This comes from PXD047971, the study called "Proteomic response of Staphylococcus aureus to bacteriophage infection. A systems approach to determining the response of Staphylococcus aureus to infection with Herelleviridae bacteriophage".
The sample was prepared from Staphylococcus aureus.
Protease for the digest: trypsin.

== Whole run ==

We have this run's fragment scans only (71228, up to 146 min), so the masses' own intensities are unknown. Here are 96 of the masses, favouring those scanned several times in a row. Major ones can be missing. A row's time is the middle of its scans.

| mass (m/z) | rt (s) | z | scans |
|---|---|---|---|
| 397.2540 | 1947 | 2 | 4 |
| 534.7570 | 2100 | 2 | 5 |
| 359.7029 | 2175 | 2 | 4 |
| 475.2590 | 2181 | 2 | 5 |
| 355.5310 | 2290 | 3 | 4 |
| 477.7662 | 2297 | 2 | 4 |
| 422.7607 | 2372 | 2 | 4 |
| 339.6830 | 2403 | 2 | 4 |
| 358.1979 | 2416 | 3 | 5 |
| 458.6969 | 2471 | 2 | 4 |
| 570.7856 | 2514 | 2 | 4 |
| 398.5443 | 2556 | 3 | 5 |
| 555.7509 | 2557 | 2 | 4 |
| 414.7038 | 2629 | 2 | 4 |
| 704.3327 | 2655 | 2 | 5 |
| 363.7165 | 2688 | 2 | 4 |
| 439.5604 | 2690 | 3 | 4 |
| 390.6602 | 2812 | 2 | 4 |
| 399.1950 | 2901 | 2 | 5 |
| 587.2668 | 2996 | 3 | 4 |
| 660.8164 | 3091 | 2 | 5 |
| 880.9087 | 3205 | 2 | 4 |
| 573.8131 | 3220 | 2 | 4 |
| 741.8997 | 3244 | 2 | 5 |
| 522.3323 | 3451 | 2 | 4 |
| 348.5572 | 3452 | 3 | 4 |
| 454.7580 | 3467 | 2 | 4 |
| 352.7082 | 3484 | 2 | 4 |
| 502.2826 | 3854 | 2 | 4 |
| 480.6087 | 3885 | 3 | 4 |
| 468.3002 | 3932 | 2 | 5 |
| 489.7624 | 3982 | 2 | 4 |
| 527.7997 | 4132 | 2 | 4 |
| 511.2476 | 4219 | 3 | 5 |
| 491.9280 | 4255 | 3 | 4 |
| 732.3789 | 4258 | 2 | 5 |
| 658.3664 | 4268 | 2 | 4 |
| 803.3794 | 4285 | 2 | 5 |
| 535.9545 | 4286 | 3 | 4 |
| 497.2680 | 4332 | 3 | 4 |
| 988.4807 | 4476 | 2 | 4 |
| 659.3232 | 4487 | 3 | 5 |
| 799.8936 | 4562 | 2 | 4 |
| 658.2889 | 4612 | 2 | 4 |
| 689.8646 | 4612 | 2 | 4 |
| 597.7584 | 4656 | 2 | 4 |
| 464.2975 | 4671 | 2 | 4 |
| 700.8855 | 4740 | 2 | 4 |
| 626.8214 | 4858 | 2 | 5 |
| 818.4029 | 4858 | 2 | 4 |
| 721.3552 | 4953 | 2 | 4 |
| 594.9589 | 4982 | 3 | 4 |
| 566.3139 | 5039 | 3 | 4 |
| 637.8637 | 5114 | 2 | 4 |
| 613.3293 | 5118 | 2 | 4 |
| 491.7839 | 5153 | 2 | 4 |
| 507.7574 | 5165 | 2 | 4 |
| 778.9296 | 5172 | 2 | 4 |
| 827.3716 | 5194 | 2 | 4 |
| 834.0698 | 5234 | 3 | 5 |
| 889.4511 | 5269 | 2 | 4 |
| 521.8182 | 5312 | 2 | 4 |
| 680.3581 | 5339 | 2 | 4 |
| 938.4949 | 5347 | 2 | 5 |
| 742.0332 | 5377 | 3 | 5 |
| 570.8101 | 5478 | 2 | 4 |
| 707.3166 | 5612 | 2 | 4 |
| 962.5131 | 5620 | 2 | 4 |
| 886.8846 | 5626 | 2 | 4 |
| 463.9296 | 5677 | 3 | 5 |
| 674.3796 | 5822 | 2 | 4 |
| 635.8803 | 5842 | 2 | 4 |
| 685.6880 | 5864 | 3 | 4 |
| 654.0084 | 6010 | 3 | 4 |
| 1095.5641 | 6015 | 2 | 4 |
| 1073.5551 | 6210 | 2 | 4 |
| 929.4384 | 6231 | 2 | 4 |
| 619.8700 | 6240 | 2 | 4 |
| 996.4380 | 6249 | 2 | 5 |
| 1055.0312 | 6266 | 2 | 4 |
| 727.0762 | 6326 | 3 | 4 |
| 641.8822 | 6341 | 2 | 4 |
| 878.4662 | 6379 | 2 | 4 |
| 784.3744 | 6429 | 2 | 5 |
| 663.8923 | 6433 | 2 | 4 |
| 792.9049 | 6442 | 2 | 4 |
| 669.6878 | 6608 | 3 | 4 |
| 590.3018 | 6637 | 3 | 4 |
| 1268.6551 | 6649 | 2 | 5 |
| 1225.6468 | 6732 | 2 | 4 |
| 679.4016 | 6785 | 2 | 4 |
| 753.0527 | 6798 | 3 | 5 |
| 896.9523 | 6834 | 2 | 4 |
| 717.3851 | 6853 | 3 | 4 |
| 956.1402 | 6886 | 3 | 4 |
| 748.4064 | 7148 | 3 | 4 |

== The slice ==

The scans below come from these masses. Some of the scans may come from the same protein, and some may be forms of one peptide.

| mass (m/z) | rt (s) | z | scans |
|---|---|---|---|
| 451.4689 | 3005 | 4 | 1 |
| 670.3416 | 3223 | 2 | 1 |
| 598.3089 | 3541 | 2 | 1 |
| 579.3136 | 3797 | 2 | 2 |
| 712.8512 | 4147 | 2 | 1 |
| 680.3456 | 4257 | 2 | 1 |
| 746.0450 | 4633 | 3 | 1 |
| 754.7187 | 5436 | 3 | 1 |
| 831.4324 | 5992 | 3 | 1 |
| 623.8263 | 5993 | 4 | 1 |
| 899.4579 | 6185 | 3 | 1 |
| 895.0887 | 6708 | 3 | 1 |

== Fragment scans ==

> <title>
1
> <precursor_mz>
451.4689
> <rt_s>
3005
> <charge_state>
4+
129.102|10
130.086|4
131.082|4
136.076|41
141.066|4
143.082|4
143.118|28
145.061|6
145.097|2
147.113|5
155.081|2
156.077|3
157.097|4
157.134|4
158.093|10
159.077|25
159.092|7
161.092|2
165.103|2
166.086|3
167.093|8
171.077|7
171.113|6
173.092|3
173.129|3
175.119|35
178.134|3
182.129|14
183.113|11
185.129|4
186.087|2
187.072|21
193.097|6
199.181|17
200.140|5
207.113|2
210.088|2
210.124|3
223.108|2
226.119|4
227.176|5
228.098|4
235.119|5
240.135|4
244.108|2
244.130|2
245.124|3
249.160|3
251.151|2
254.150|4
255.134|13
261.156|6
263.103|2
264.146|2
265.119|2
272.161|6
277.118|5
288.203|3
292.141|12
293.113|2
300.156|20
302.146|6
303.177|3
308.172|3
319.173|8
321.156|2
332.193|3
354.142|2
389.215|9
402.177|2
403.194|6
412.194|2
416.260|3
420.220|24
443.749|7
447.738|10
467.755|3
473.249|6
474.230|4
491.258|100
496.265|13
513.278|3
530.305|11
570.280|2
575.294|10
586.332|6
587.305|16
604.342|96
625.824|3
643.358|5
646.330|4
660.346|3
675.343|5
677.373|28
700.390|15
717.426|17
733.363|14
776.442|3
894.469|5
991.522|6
Annotation: none made
Suggested sequence: unidentified

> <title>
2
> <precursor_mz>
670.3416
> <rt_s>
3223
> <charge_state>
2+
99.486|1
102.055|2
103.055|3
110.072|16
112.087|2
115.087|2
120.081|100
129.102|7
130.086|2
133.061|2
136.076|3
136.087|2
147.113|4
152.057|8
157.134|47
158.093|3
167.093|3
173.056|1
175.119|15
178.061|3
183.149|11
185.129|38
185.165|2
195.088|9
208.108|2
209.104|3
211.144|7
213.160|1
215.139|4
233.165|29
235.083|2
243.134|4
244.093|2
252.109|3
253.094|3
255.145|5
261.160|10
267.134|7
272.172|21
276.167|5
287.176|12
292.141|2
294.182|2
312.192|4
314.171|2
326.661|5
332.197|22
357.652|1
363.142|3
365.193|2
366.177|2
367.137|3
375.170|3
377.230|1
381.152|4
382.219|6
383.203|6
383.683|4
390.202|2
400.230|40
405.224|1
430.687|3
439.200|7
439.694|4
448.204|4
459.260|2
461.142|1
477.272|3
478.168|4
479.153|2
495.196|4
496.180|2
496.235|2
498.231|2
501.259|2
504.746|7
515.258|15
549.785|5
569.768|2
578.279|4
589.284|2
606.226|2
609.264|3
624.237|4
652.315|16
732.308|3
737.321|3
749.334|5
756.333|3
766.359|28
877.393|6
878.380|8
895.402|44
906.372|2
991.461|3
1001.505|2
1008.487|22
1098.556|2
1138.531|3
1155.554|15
Annotation: 175.119 is y1+ +R; 272.172 is y2+ +P; 400.230 is y3+ +Q; 515.258 is y4+ +D; 652.315 is y5+ +H; 326.661 is y5++; 766.359 is y6+ +N; 383.683 is y6++; 895.402 is y7+ +E; 448.204 is y7++; 1008.487 is y8+ +I; 504.746 is y8++; 1155.554 is y9+ +F; 578.279 is y9++; 185.129 is b2+ +AL; 332.197 is b3+ +F; 158.093 is y1-NH3+; 255.145 is y2-NH3+; 382.219 is y3-H2O+; 383.203 is y3-NH3+; 498.231 is y4-NH3+; 749.334 is y6-NH3+; 375.170 is y6-NH3++; 877.393 is y7-H2O+; 878.380 is y7-NH3+; 439.200 is y7-H2O++; 439.694 is y7-NH3++; 991.461 is y8-NH3+; 496.235 is y8-NH3++; 1138.531 is y9-NH3+; 569.768 is y9-NH3++; 157.134 is a2+; 215.139 is int IE-CO; 233.165 is int LF-CO; 243.134 is int IE; 244.093 is int EN; 252.109 is int NH; 253.094 is int HD; 261.160 is int LF; 363.142 is int ENH-H2O; 367.137 is int NHD; 381.152 is int ENH; 390.202 is int FIE; 495.196 is int NHDQ; 496.180 is int ENHD; 102.055 is E immonium; 110.072 is H immonium; 112.087 is R-NH3 immonium; 120.081 is F immonium
Suggested sequence: ALFIENHDQPR
Confidence in the match: 0.99
Protein: Alpha-amylase (GAY51_08685, A0A6A9GTU6)

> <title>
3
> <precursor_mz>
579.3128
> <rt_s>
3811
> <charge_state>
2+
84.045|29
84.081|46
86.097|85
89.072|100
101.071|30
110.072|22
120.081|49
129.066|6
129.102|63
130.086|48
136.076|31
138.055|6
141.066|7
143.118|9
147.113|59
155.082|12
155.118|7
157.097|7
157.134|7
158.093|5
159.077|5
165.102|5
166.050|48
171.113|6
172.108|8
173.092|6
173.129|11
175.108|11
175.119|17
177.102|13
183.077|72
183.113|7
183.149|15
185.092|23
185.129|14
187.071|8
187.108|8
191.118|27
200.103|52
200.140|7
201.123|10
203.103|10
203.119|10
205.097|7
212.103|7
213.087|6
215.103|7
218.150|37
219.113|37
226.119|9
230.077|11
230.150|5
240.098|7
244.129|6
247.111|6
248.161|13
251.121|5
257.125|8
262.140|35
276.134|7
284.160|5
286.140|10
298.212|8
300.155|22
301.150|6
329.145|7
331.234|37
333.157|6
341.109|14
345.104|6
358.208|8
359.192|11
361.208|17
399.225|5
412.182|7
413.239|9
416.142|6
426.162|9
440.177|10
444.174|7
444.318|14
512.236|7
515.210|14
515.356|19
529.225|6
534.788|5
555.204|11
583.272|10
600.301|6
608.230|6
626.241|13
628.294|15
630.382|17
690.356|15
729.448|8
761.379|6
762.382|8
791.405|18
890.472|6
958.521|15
Annotation: 147.113 is y1+ +K; 218.150 is y2+ +A; 331.234 is y3+ +L; 444.318 is y4+ +L; 515.356 is y5+ +A; 630.382 is y6+ +D; 729.448 is y7+ +V; 958.521 is y10+ +GGD; 200.103 is b2+ +AQ; 257.125 is b3+ +G; 129.102 is y1-H2O+; 130.086 is y1-NH3+; 200.140 is y2-H2O+; 201.123 is y2-NH3+; 534.788 is y11-H2O++; 183.077 is b2-NH3+; 240.098 is b3-NH3+; 626.241 is b7-NH3+; 172.108 is a2+; 230.077 is int GGD; 286.140 is int VDA; 298.212 is int ALL; 300.155 is int DAL; 329.145 is int GGDV; 399.225 is int VDAL; 413.239 is int DALL; 84.045 is Q-NH3 immonium; 84.081 is K-NH3 immonium; 86.097 is L/I immonium; 101.071 is Q immonium
Suggested sequence: AQGGDVDALLAK
Confidence in the match: 0.99
Protein: Alpha-amylase (GAY51_08685, A0A6A9GTU6)

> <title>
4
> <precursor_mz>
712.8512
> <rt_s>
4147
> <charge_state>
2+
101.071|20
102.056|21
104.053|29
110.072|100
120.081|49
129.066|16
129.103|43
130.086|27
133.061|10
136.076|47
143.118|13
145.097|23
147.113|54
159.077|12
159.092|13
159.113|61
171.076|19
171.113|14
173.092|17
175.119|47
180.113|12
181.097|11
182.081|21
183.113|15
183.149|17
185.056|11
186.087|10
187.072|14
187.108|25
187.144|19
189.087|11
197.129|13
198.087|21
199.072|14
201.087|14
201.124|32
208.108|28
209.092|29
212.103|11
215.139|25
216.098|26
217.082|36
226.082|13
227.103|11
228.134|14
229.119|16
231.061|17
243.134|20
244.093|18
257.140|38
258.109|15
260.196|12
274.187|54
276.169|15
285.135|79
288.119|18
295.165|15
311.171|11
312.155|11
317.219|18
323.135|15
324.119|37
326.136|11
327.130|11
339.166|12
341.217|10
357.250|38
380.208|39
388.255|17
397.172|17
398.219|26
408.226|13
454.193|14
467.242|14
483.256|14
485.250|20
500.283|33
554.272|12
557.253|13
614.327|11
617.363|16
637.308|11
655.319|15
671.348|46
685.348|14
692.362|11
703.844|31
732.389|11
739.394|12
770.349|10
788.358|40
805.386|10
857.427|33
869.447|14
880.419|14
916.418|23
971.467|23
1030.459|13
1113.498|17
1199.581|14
Annotation: 175.119 is y1+ +R; 274.187 is y2+ +V; 500.283 is y4+ +PE; 614.327 is y5+ +N; 671.348 is y6+ +G; 857.427 is y7+ +W; 971.467 is y8+ +N; 1199.581 is y10+ +DL; 483.256 is y4-NH3+; 208.108 is b2-H2O+; 209.092 is b2-NH3+; 323.135 is b3-H2O+; 324.119 is b3-NH3+; 101.071 is a1+; 703.844 is p-H2O++; 102.056 is E immonium; 159.092 is W immonium
Suggested sequence: QPDLNWGNPEVR
Confidence in the match: 0.99
Protein: Alpha-amylase (GAY51_08685, A0A6A9GTU6)

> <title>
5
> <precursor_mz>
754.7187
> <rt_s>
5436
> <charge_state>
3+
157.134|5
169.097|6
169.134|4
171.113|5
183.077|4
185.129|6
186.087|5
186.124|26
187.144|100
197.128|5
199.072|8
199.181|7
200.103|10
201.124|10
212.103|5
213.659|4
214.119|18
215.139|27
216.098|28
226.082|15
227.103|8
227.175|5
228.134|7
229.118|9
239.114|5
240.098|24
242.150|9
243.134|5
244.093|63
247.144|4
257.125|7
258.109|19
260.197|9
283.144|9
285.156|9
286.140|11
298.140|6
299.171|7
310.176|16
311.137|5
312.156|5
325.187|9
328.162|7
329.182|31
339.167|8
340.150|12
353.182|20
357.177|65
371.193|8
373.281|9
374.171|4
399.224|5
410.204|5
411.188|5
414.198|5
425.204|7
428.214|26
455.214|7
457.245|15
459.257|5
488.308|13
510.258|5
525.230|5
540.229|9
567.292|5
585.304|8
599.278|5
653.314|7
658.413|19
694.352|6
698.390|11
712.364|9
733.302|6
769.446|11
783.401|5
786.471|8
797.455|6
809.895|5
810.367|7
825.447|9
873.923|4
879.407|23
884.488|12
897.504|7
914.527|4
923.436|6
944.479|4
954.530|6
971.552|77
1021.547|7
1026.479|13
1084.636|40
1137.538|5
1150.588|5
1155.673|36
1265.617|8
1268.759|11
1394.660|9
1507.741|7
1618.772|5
Annotation: 310.176 is y2+ +YK; 457.245 is y3+ +F; 585.304 is y4+ +Q; 698.390 is y5+ +L; 797.455 is y6+ +V; 884.488 is y7+ +S; 1021.547 is y8+ +H; 1150.588 is y9+ +E; 1265.617 is y10+ +D; 1394.660 is y11+ +E; 1507.741 is y12+ +L; 215.139 is b2+ +TI; 329.182 is b3+ +N; 567.292 is y4-H2O+; 1618.772 is y13-NH3+; 809.895 is y13-NH3++; 873.923 is y14-NH3++; 197.128 is b2-H2O+; 312.156 is b3-NH3+; 187.144 is a2+; 285.156 is int NVA; 299.171 is int VAQ; 328.162 is int AQQ
Suggested sequence: TINVAQQLEDEHSVLQFYK
Confidence in the match: 0.99
Protein: Alpha-amylase (GAY51_08685, A0A6A9GTU6)
Apparently also in the isolation window: EQLIFPEIDYDK, charge 2, m/z 755.37; its peaks: 258.109 is b2+; 371.193 is b3+; 425.204 is y3+; 540.229 is y4+; 653.314 is y5+; 879.407 is y7+; 1026.479 is y8+

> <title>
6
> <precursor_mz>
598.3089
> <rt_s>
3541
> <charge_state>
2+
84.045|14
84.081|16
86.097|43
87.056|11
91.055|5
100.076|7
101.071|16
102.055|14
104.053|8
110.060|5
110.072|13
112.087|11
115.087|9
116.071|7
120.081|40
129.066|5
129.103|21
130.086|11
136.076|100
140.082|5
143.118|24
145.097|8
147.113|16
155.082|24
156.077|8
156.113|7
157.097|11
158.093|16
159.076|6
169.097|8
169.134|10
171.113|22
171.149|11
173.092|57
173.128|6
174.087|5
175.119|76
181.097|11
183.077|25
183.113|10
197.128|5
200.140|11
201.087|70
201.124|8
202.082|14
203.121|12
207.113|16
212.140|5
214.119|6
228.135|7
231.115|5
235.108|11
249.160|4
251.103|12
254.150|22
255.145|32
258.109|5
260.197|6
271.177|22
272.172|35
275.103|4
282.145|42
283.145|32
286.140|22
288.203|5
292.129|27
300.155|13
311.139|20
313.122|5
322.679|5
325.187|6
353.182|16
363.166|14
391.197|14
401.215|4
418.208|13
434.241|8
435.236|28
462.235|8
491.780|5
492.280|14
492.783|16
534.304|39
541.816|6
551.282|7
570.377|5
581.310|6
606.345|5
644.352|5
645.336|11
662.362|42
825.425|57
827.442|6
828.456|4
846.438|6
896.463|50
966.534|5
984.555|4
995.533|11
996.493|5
Annotation: 175.119 is y1+ +R; 272.172 is y2+ +P; 435.236 is y3+ +Y; 534.304 is y4+ +V; 662.362 is y5+ +Q; 825.425 is y6+ +Y; 896.463 is y7+ +A; 995.533 is y8+ +V; 201.087 is b2+ +EA; 300.155 is b3+ +V; 158.093 is y1-NH3+; 255.145 is y2-NH3+; 418.208 is y3-NH3+; 645.336 is y5-NH3+; 183.077 is b2-H2O+; 282.145 is b3-H2O+; 353.182 is b4-H2O+; 102.055 is a1+; 173.092 is a2+; 143.118 is int AV-CO; 171.113 is int AV; 200.140 is int QV-CO; 207.113 is int AY-CO; 228.135 is int QV; 235.108 is int AY; 292.129 is int YQ; 363.166 is int AYQ; 391.197 is int YQV; 462.235 is int VAYQ; 84.045 is E-H2O immonium; 101.071 is Q immonium; 112.087 is R-NH3 immonium; 136.076 is Y immonium
Suggested sequence: EAVAYQVYPR
Confidence in the match: 0.99
Protein: Alpha-amylase (GAY51_08685, A0A6A9GTU6)

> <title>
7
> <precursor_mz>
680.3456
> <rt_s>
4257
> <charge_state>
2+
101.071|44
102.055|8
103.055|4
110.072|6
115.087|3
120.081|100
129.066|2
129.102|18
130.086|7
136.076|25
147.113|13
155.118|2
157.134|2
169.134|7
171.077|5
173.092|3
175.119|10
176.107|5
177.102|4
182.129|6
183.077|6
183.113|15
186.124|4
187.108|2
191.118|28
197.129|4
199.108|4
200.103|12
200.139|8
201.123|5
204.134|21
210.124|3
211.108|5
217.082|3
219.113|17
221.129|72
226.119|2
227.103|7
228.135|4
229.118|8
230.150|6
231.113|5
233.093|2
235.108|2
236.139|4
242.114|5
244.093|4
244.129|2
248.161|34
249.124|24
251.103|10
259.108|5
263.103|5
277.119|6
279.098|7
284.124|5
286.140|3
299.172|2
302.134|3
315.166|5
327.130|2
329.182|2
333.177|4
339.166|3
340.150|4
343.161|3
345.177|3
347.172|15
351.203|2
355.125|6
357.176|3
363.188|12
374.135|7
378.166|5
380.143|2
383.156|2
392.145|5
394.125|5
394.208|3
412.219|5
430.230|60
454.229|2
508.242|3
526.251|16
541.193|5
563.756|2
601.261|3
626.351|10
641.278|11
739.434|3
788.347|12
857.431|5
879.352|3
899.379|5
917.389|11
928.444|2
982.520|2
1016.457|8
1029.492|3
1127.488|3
Annotation: 147.113 is y1+ +K; 204.134 is y2+ +G; 333.177 is y3+ +E; 430.230 is y4+ +P; 626.351 is y6+ +PV; 739.434 is y7+ +L; 982.520 is y10+ +AGD; 249.124 is b2+ +TF; 378.166 is b3+ +E; 129.102 is y1-H2O+; 130.086 is y1-NH3+; 186.124 is y2-H2O+; 187.108 is y2-NH3+; 315.166 is y3-H2O+; 412.219 is y4-H2O+; 231.113 is b2-H2O+; 221.129 is a2+; 244.093 is int AGD; 284.124 is int PEG; 286.140 is int GDL; 357.176 is int AGDL; 102.055 is E immonium; 120.081 is F immonium
Suggested sequence: TFEAGDLPVPEGK
Confidence in the match: 0.99
Protein: Alpha-amylase (GAY51_08685, A0A6A9GTU6)

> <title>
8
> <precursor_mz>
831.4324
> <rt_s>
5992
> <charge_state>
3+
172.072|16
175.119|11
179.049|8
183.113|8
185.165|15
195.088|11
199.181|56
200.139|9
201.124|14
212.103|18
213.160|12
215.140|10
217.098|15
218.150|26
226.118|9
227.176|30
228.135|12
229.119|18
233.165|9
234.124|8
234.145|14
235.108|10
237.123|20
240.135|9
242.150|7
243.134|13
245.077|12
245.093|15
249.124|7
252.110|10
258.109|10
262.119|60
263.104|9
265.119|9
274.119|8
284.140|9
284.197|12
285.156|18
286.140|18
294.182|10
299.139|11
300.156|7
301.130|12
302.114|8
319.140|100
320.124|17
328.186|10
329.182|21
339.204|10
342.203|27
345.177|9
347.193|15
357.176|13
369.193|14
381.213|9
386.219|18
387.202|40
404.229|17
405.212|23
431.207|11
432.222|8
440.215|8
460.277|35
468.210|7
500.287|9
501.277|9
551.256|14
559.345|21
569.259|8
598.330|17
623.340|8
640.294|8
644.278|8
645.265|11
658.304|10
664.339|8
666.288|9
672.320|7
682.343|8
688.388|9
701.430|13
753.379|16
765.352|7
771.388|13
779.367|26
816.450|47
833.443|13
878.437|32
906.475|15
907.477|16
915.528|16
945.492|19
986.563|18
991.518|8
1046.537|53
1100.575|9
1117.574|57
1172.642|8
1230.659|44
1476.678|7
Annotation: 234.145 is y2+ +SK; 623.340 is y5+ +FIE; 405.212 is y6++ +W; 906.475 is y7+ +P; 227.176 is b2+ +LI; 345.177 is y3-H2O+; 199.181 is a2+; 907.477 is y7+ isotope
Suggested sequence: LILDLVVNHTSDEHPWFIESK
Confidence in the match: 0.90
Protein: Alpha-amylase (GAY51_08685, A0A6A9GTU6)
Apparently also in the isolation window: FNGILATEGAEVLEAK, charge 2, m/z 831.44; its peaks: 218.150 is y2+; 262.119 is b2+; 319.140 is b3+; 347.193 is y3+; 432.222 is b4+; 460.277 is y4+; 559.345 is y5+; 688.388 is y6+; 816.450 is y8+; 945.492 is y9+; 1046.537 is y10+; 1117.574 is y11+; 1230.659 is y12+

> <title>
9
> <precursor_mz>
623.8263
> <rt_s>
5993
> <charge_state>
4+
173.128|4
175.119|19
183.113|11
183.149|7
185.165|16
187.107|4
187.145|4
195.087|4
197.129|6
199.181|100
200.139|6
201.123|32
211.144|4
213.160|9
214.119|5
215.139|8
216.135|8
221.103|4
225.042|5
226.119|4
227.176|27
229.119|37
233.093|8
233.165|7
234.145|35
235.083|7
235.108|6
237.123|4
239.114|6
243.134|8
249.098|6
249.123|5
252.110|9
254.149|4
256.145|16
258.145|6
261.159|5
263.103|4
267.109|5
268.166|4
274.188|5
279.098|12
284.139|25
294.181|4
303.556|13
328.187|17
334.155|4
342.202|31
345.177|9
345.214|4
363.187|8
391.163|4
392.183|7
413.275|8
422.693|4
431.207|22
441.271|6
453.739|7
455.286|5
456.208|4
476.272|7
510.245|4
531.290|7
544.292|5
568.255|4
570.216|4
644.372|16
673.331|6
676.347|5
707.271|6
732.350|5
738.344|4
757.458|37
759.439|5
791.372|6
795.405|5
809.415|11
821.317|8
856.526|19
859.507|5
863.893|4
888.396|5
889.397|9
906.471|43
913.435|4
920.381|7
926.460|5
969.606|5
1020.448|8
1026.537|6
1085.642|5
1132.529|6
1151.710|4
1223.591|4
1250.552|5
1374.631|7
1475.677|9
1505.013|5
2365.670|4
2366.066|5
Same neutral mass as scan 8, at another charge and at about the same time. Recurring here: that scan's b2+, y2+ and y7+.
Annotation: 234.145 is y2+ +SK; 363.187 is y3+ +E; 476.272 is y4+ +I; 809.415 is y6+ +WF; 906.471 is y7+ +P; 453.739 is y7++; 1374.631 is y11+; 1475.677 is y12+ +T; 738.344 is y12++; 863.893 is y14++ +NH; 913.435 is y15++ +V; 227.176 is b2+ +LI; 455.286 is b4+ +LD; 216.135 is y2-H2O+; 345.177 is y3-H2O+; 199.181 is a2+; 328.187 is int DLV; 342.202 is int ILD; 431.207 is int PWF; 441.271 is int LDLV; 544.292 is int PWFI; 673.331 is int PWFIE
Suggested sequence: LILDLVVNHTSDEHPWFIESK
Confidence in the match: 0.98
Protein: Alpha-amylase (GAY51_08685, A0A6A9GTU6)

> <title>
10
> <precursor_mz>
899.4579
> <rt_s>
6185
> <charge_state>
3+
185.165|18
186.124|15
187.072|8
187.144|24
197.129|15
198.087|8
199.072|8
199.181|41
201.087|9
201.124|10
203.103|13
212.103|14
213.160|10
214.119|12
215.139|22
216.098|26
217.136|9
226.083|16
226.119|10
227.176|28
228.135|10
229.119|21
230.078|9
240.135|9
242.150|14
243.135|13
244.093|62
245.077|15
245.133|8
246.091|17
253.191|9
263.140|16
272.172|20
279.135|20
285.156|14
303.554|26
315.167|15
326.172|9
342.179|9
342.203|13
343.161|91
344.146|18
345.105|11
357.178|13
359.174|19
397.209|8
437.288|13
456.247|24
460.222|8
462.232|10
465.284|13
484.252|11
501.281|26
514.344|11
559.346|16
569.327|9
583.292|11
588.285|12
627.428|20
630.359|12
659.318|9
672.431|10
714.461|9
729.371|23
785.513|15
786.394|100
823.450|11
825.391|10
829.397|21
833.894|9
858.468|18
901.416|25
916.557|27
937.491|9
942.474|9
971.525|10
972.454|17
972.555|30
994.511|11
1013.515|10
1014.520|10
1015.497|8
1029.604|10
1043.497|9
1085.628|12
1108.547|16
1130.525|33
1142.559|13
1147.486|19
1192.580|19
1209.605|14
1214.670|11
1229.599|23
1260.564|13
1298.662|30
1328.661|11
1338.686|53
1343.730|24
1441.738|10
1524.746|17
Annotation: none made
Suggested sequence: no confident match

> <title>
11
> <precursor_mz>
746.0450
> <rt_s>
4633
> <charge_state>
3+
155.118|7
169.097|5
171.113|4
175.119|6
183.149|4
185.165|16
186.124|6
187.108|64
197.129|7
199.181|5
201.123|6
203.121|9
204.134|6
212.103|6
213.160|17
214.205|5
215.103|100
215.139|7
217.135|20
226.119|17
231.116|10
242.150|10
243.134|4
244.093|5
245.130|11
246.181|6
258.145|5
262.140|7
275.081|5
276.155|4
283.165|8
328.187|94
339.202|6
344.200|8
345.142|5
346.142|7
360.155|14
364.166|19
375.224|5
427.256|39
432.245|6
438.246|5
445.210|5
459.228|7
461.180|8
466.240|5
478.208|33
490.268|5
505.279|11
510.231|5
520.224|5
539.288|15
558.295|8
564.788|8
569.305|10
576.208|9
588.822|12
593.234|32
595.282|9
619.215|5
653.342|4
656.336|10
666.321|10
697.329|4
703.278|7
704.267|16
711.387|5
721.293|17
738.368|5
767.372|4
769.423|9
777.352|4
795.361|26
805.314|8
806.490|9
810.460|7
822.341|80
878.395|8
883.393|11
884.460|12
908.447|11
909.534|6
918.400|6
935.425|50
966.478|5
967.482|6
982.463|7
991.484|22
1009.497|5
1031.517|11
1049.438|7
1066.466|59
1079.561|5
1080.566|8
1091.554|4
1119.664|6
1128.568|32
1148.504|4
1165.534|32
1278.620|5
Annotation: 246.181 is y2+ +VK; 375.224 is y3+ +E; 432.245 is y4+ +G; 569.305 is y5+ +H; 656.336 is y6+ +S; 769.423 is y7+ +I; 1031.517 is y9+ +FD; 1128.568 is y10+ +P; 564.788 is y10++; 215.139 is b2+ +LT; 466.240 is b4+ +NH; 595.282 is b5+ +E; 666.321 is b6+ +A; 795.361 is b7+ +E; 908.447 is b8+ +L; 1009.497 is b9+ +T; 197.129 is b2-H2O+; 777.352 is b7-H2O+; 991.484 is b9-H2O+; 438.246 is a4+; 767.372 is a7+
Suggested sequence: LTNHEAELTVPFDISHGEVK
Confidence in the match: 0.50
Close rivals: LTNHEAELTVPFDLSHGEVK (confidence 0.50)
The sequence fits with Ile and with Leu.
Protein: Alpha-amylase (GAY51_08685, A0A6A9GTU6)

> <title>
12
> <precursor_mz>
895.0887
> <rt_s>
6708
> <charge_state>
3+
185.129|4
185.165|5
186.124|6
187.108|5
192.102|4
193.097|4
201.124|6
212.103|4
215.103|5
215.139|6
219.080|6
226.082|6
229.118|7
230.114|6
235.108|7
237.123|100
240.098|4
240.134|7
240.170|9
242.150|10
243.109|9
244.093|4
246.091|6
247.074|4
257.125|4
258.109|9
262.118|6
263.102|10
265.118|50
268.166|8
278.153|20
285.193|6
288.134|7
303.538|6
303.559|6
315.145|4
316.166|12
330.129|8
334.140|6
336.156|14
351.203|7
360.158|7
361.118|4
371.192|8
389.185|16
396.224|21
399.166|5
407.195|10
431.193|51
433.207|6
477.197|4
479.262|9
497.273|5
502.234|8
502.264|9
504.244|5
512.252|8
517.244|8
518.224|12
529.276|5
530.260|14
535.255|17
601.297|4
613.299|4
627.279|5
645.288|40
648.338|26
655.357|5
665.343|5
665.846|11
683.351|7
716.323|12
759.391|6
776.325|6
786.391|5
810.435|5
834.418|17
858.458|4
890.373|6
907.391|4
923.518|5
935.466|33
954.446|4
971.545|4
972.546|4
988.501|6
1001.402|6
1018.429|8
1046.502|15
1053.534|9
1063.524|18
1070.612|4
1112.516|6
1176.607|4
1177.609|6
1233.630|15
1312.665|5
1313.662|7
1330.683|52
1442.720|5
Annotation: 278.153 is y2+ +MK; 407.195 is y3+ +E; 535.255 is y4+ +Q; 648.338 is y5+ +L; 834.418 is y6+ +W; 935.466 is y7+ +T; 1063.524 is y8+ +Q; 1176.607 is y9+ +I; 1233.630 is y10+ +G; 1330.683 is y11+ +P; 665.846 is y11++; 265.118 is b2+ +TY; 336.156 is b3+ +A; 433.207 is b4+ +P; 504.244 is b5+ +A; 389.185 is y3-H2O+; 517.244 is y4-H2O+; 518.224 is y4-NH3+; 1046.502 is y8-NH3+; 1312.665 is y11-H2O+; 1313.662 is y11-NH3+; 237.123 is a2+; 187.108 is int DV-CO; 212.103 is int QT-H2O; 215.103 is int DV; 219.080 is int DM-CO; 230.114 is int QT; 235.108 is int YA; 240.098 is int QE-H2O; 240.134 is int APA; 242.150 is int IQ; 243.109 is int NQ; 246.091 is int MN; 247.074 is int DM; 258.109 is int QE; 263.102 is int FD; 268.166 is int PGI; 288.134 is int TW; 316.166 is int PAF; 330.129 is int DVD; 334.140 is int AFD; 361.118 is int DMN; 371.192 is int LQE; 396.224 is int QPGI; 431.193 is int PAFD; 477.197 is int FDVD; 497.273 is int PGIQT; 502.234 is int LQEM; 529.276 is int IQTW; 530.260 is int PAFDV; 645.288 is int PAFDVD; 683.351 is int PGIQTW; 1177.609 is y9+ isotope
Suggested sequence: TYAPAFDVDMNQPGIQTWLQEMK
Confidence in the match: 0.99
Protein: Alpha-amylase (GAY51_08685, A0A6A9GTU6)

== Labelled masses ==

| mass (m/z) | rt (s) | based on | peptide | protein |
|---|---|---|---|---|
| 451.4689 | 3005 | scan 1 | unassigned | - |
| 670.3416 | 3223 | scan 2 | ALFIENHDQPR | Alpha-amylase (A0A6A9GTU6) |
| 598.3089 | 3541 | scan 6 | EAVAYQVYPR | Alpha-amylase (A0A6A9GTU6) |
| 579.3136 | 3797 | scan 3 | AQGGDVDALLAK | Alpha-amylase (A0A6A9GTU6) |
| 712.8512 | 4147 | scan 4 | QPDLNWGNPEVR | Alpha-amylase (A0A6A9GTU6) |
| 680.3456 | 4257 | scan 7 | TFEAGDLPVPEGK | Alpha-amylase (A0A6A9GTU6) |
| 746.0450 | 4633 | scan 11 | LTNHEAELTVPFDISHGEVK (I or L uncertain) | Alpha-amylase (A0A6A9GTU6) |
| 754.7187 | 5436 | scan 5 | TINVAQQLEDEHSVLQFYK | Alpha-amylase (A0A6A9GTU6) |
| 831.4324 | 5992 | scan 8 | LILDLVVNHTSDEHPWFIESK | Alpha-amylase (A0A6A9GTU6) |
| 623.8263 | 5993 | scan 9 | LILDLVVNHTSDEHPWFIESK | Alpha-amylase (A0A6A9GTU6) |
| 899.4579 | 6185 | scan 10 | unassigned | - |
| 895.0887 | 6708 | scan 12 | TYAPAFDVDMNQPGIQTWLQEMK | Alpha-amylase (A0A6A9GTU6) |

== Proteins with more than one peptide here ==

- Scans 2, 3, 4, 5, 6, 7, 8, 9, 11 and 12: 9 peptides of Alpha-amylase (GAY51_08685, A0A6A9GTU6). These scans cover residues 8-17, 95-115, 168-179, 208-243, 319-329, 394-405, 443-461 and 506-525 of its 549 residues.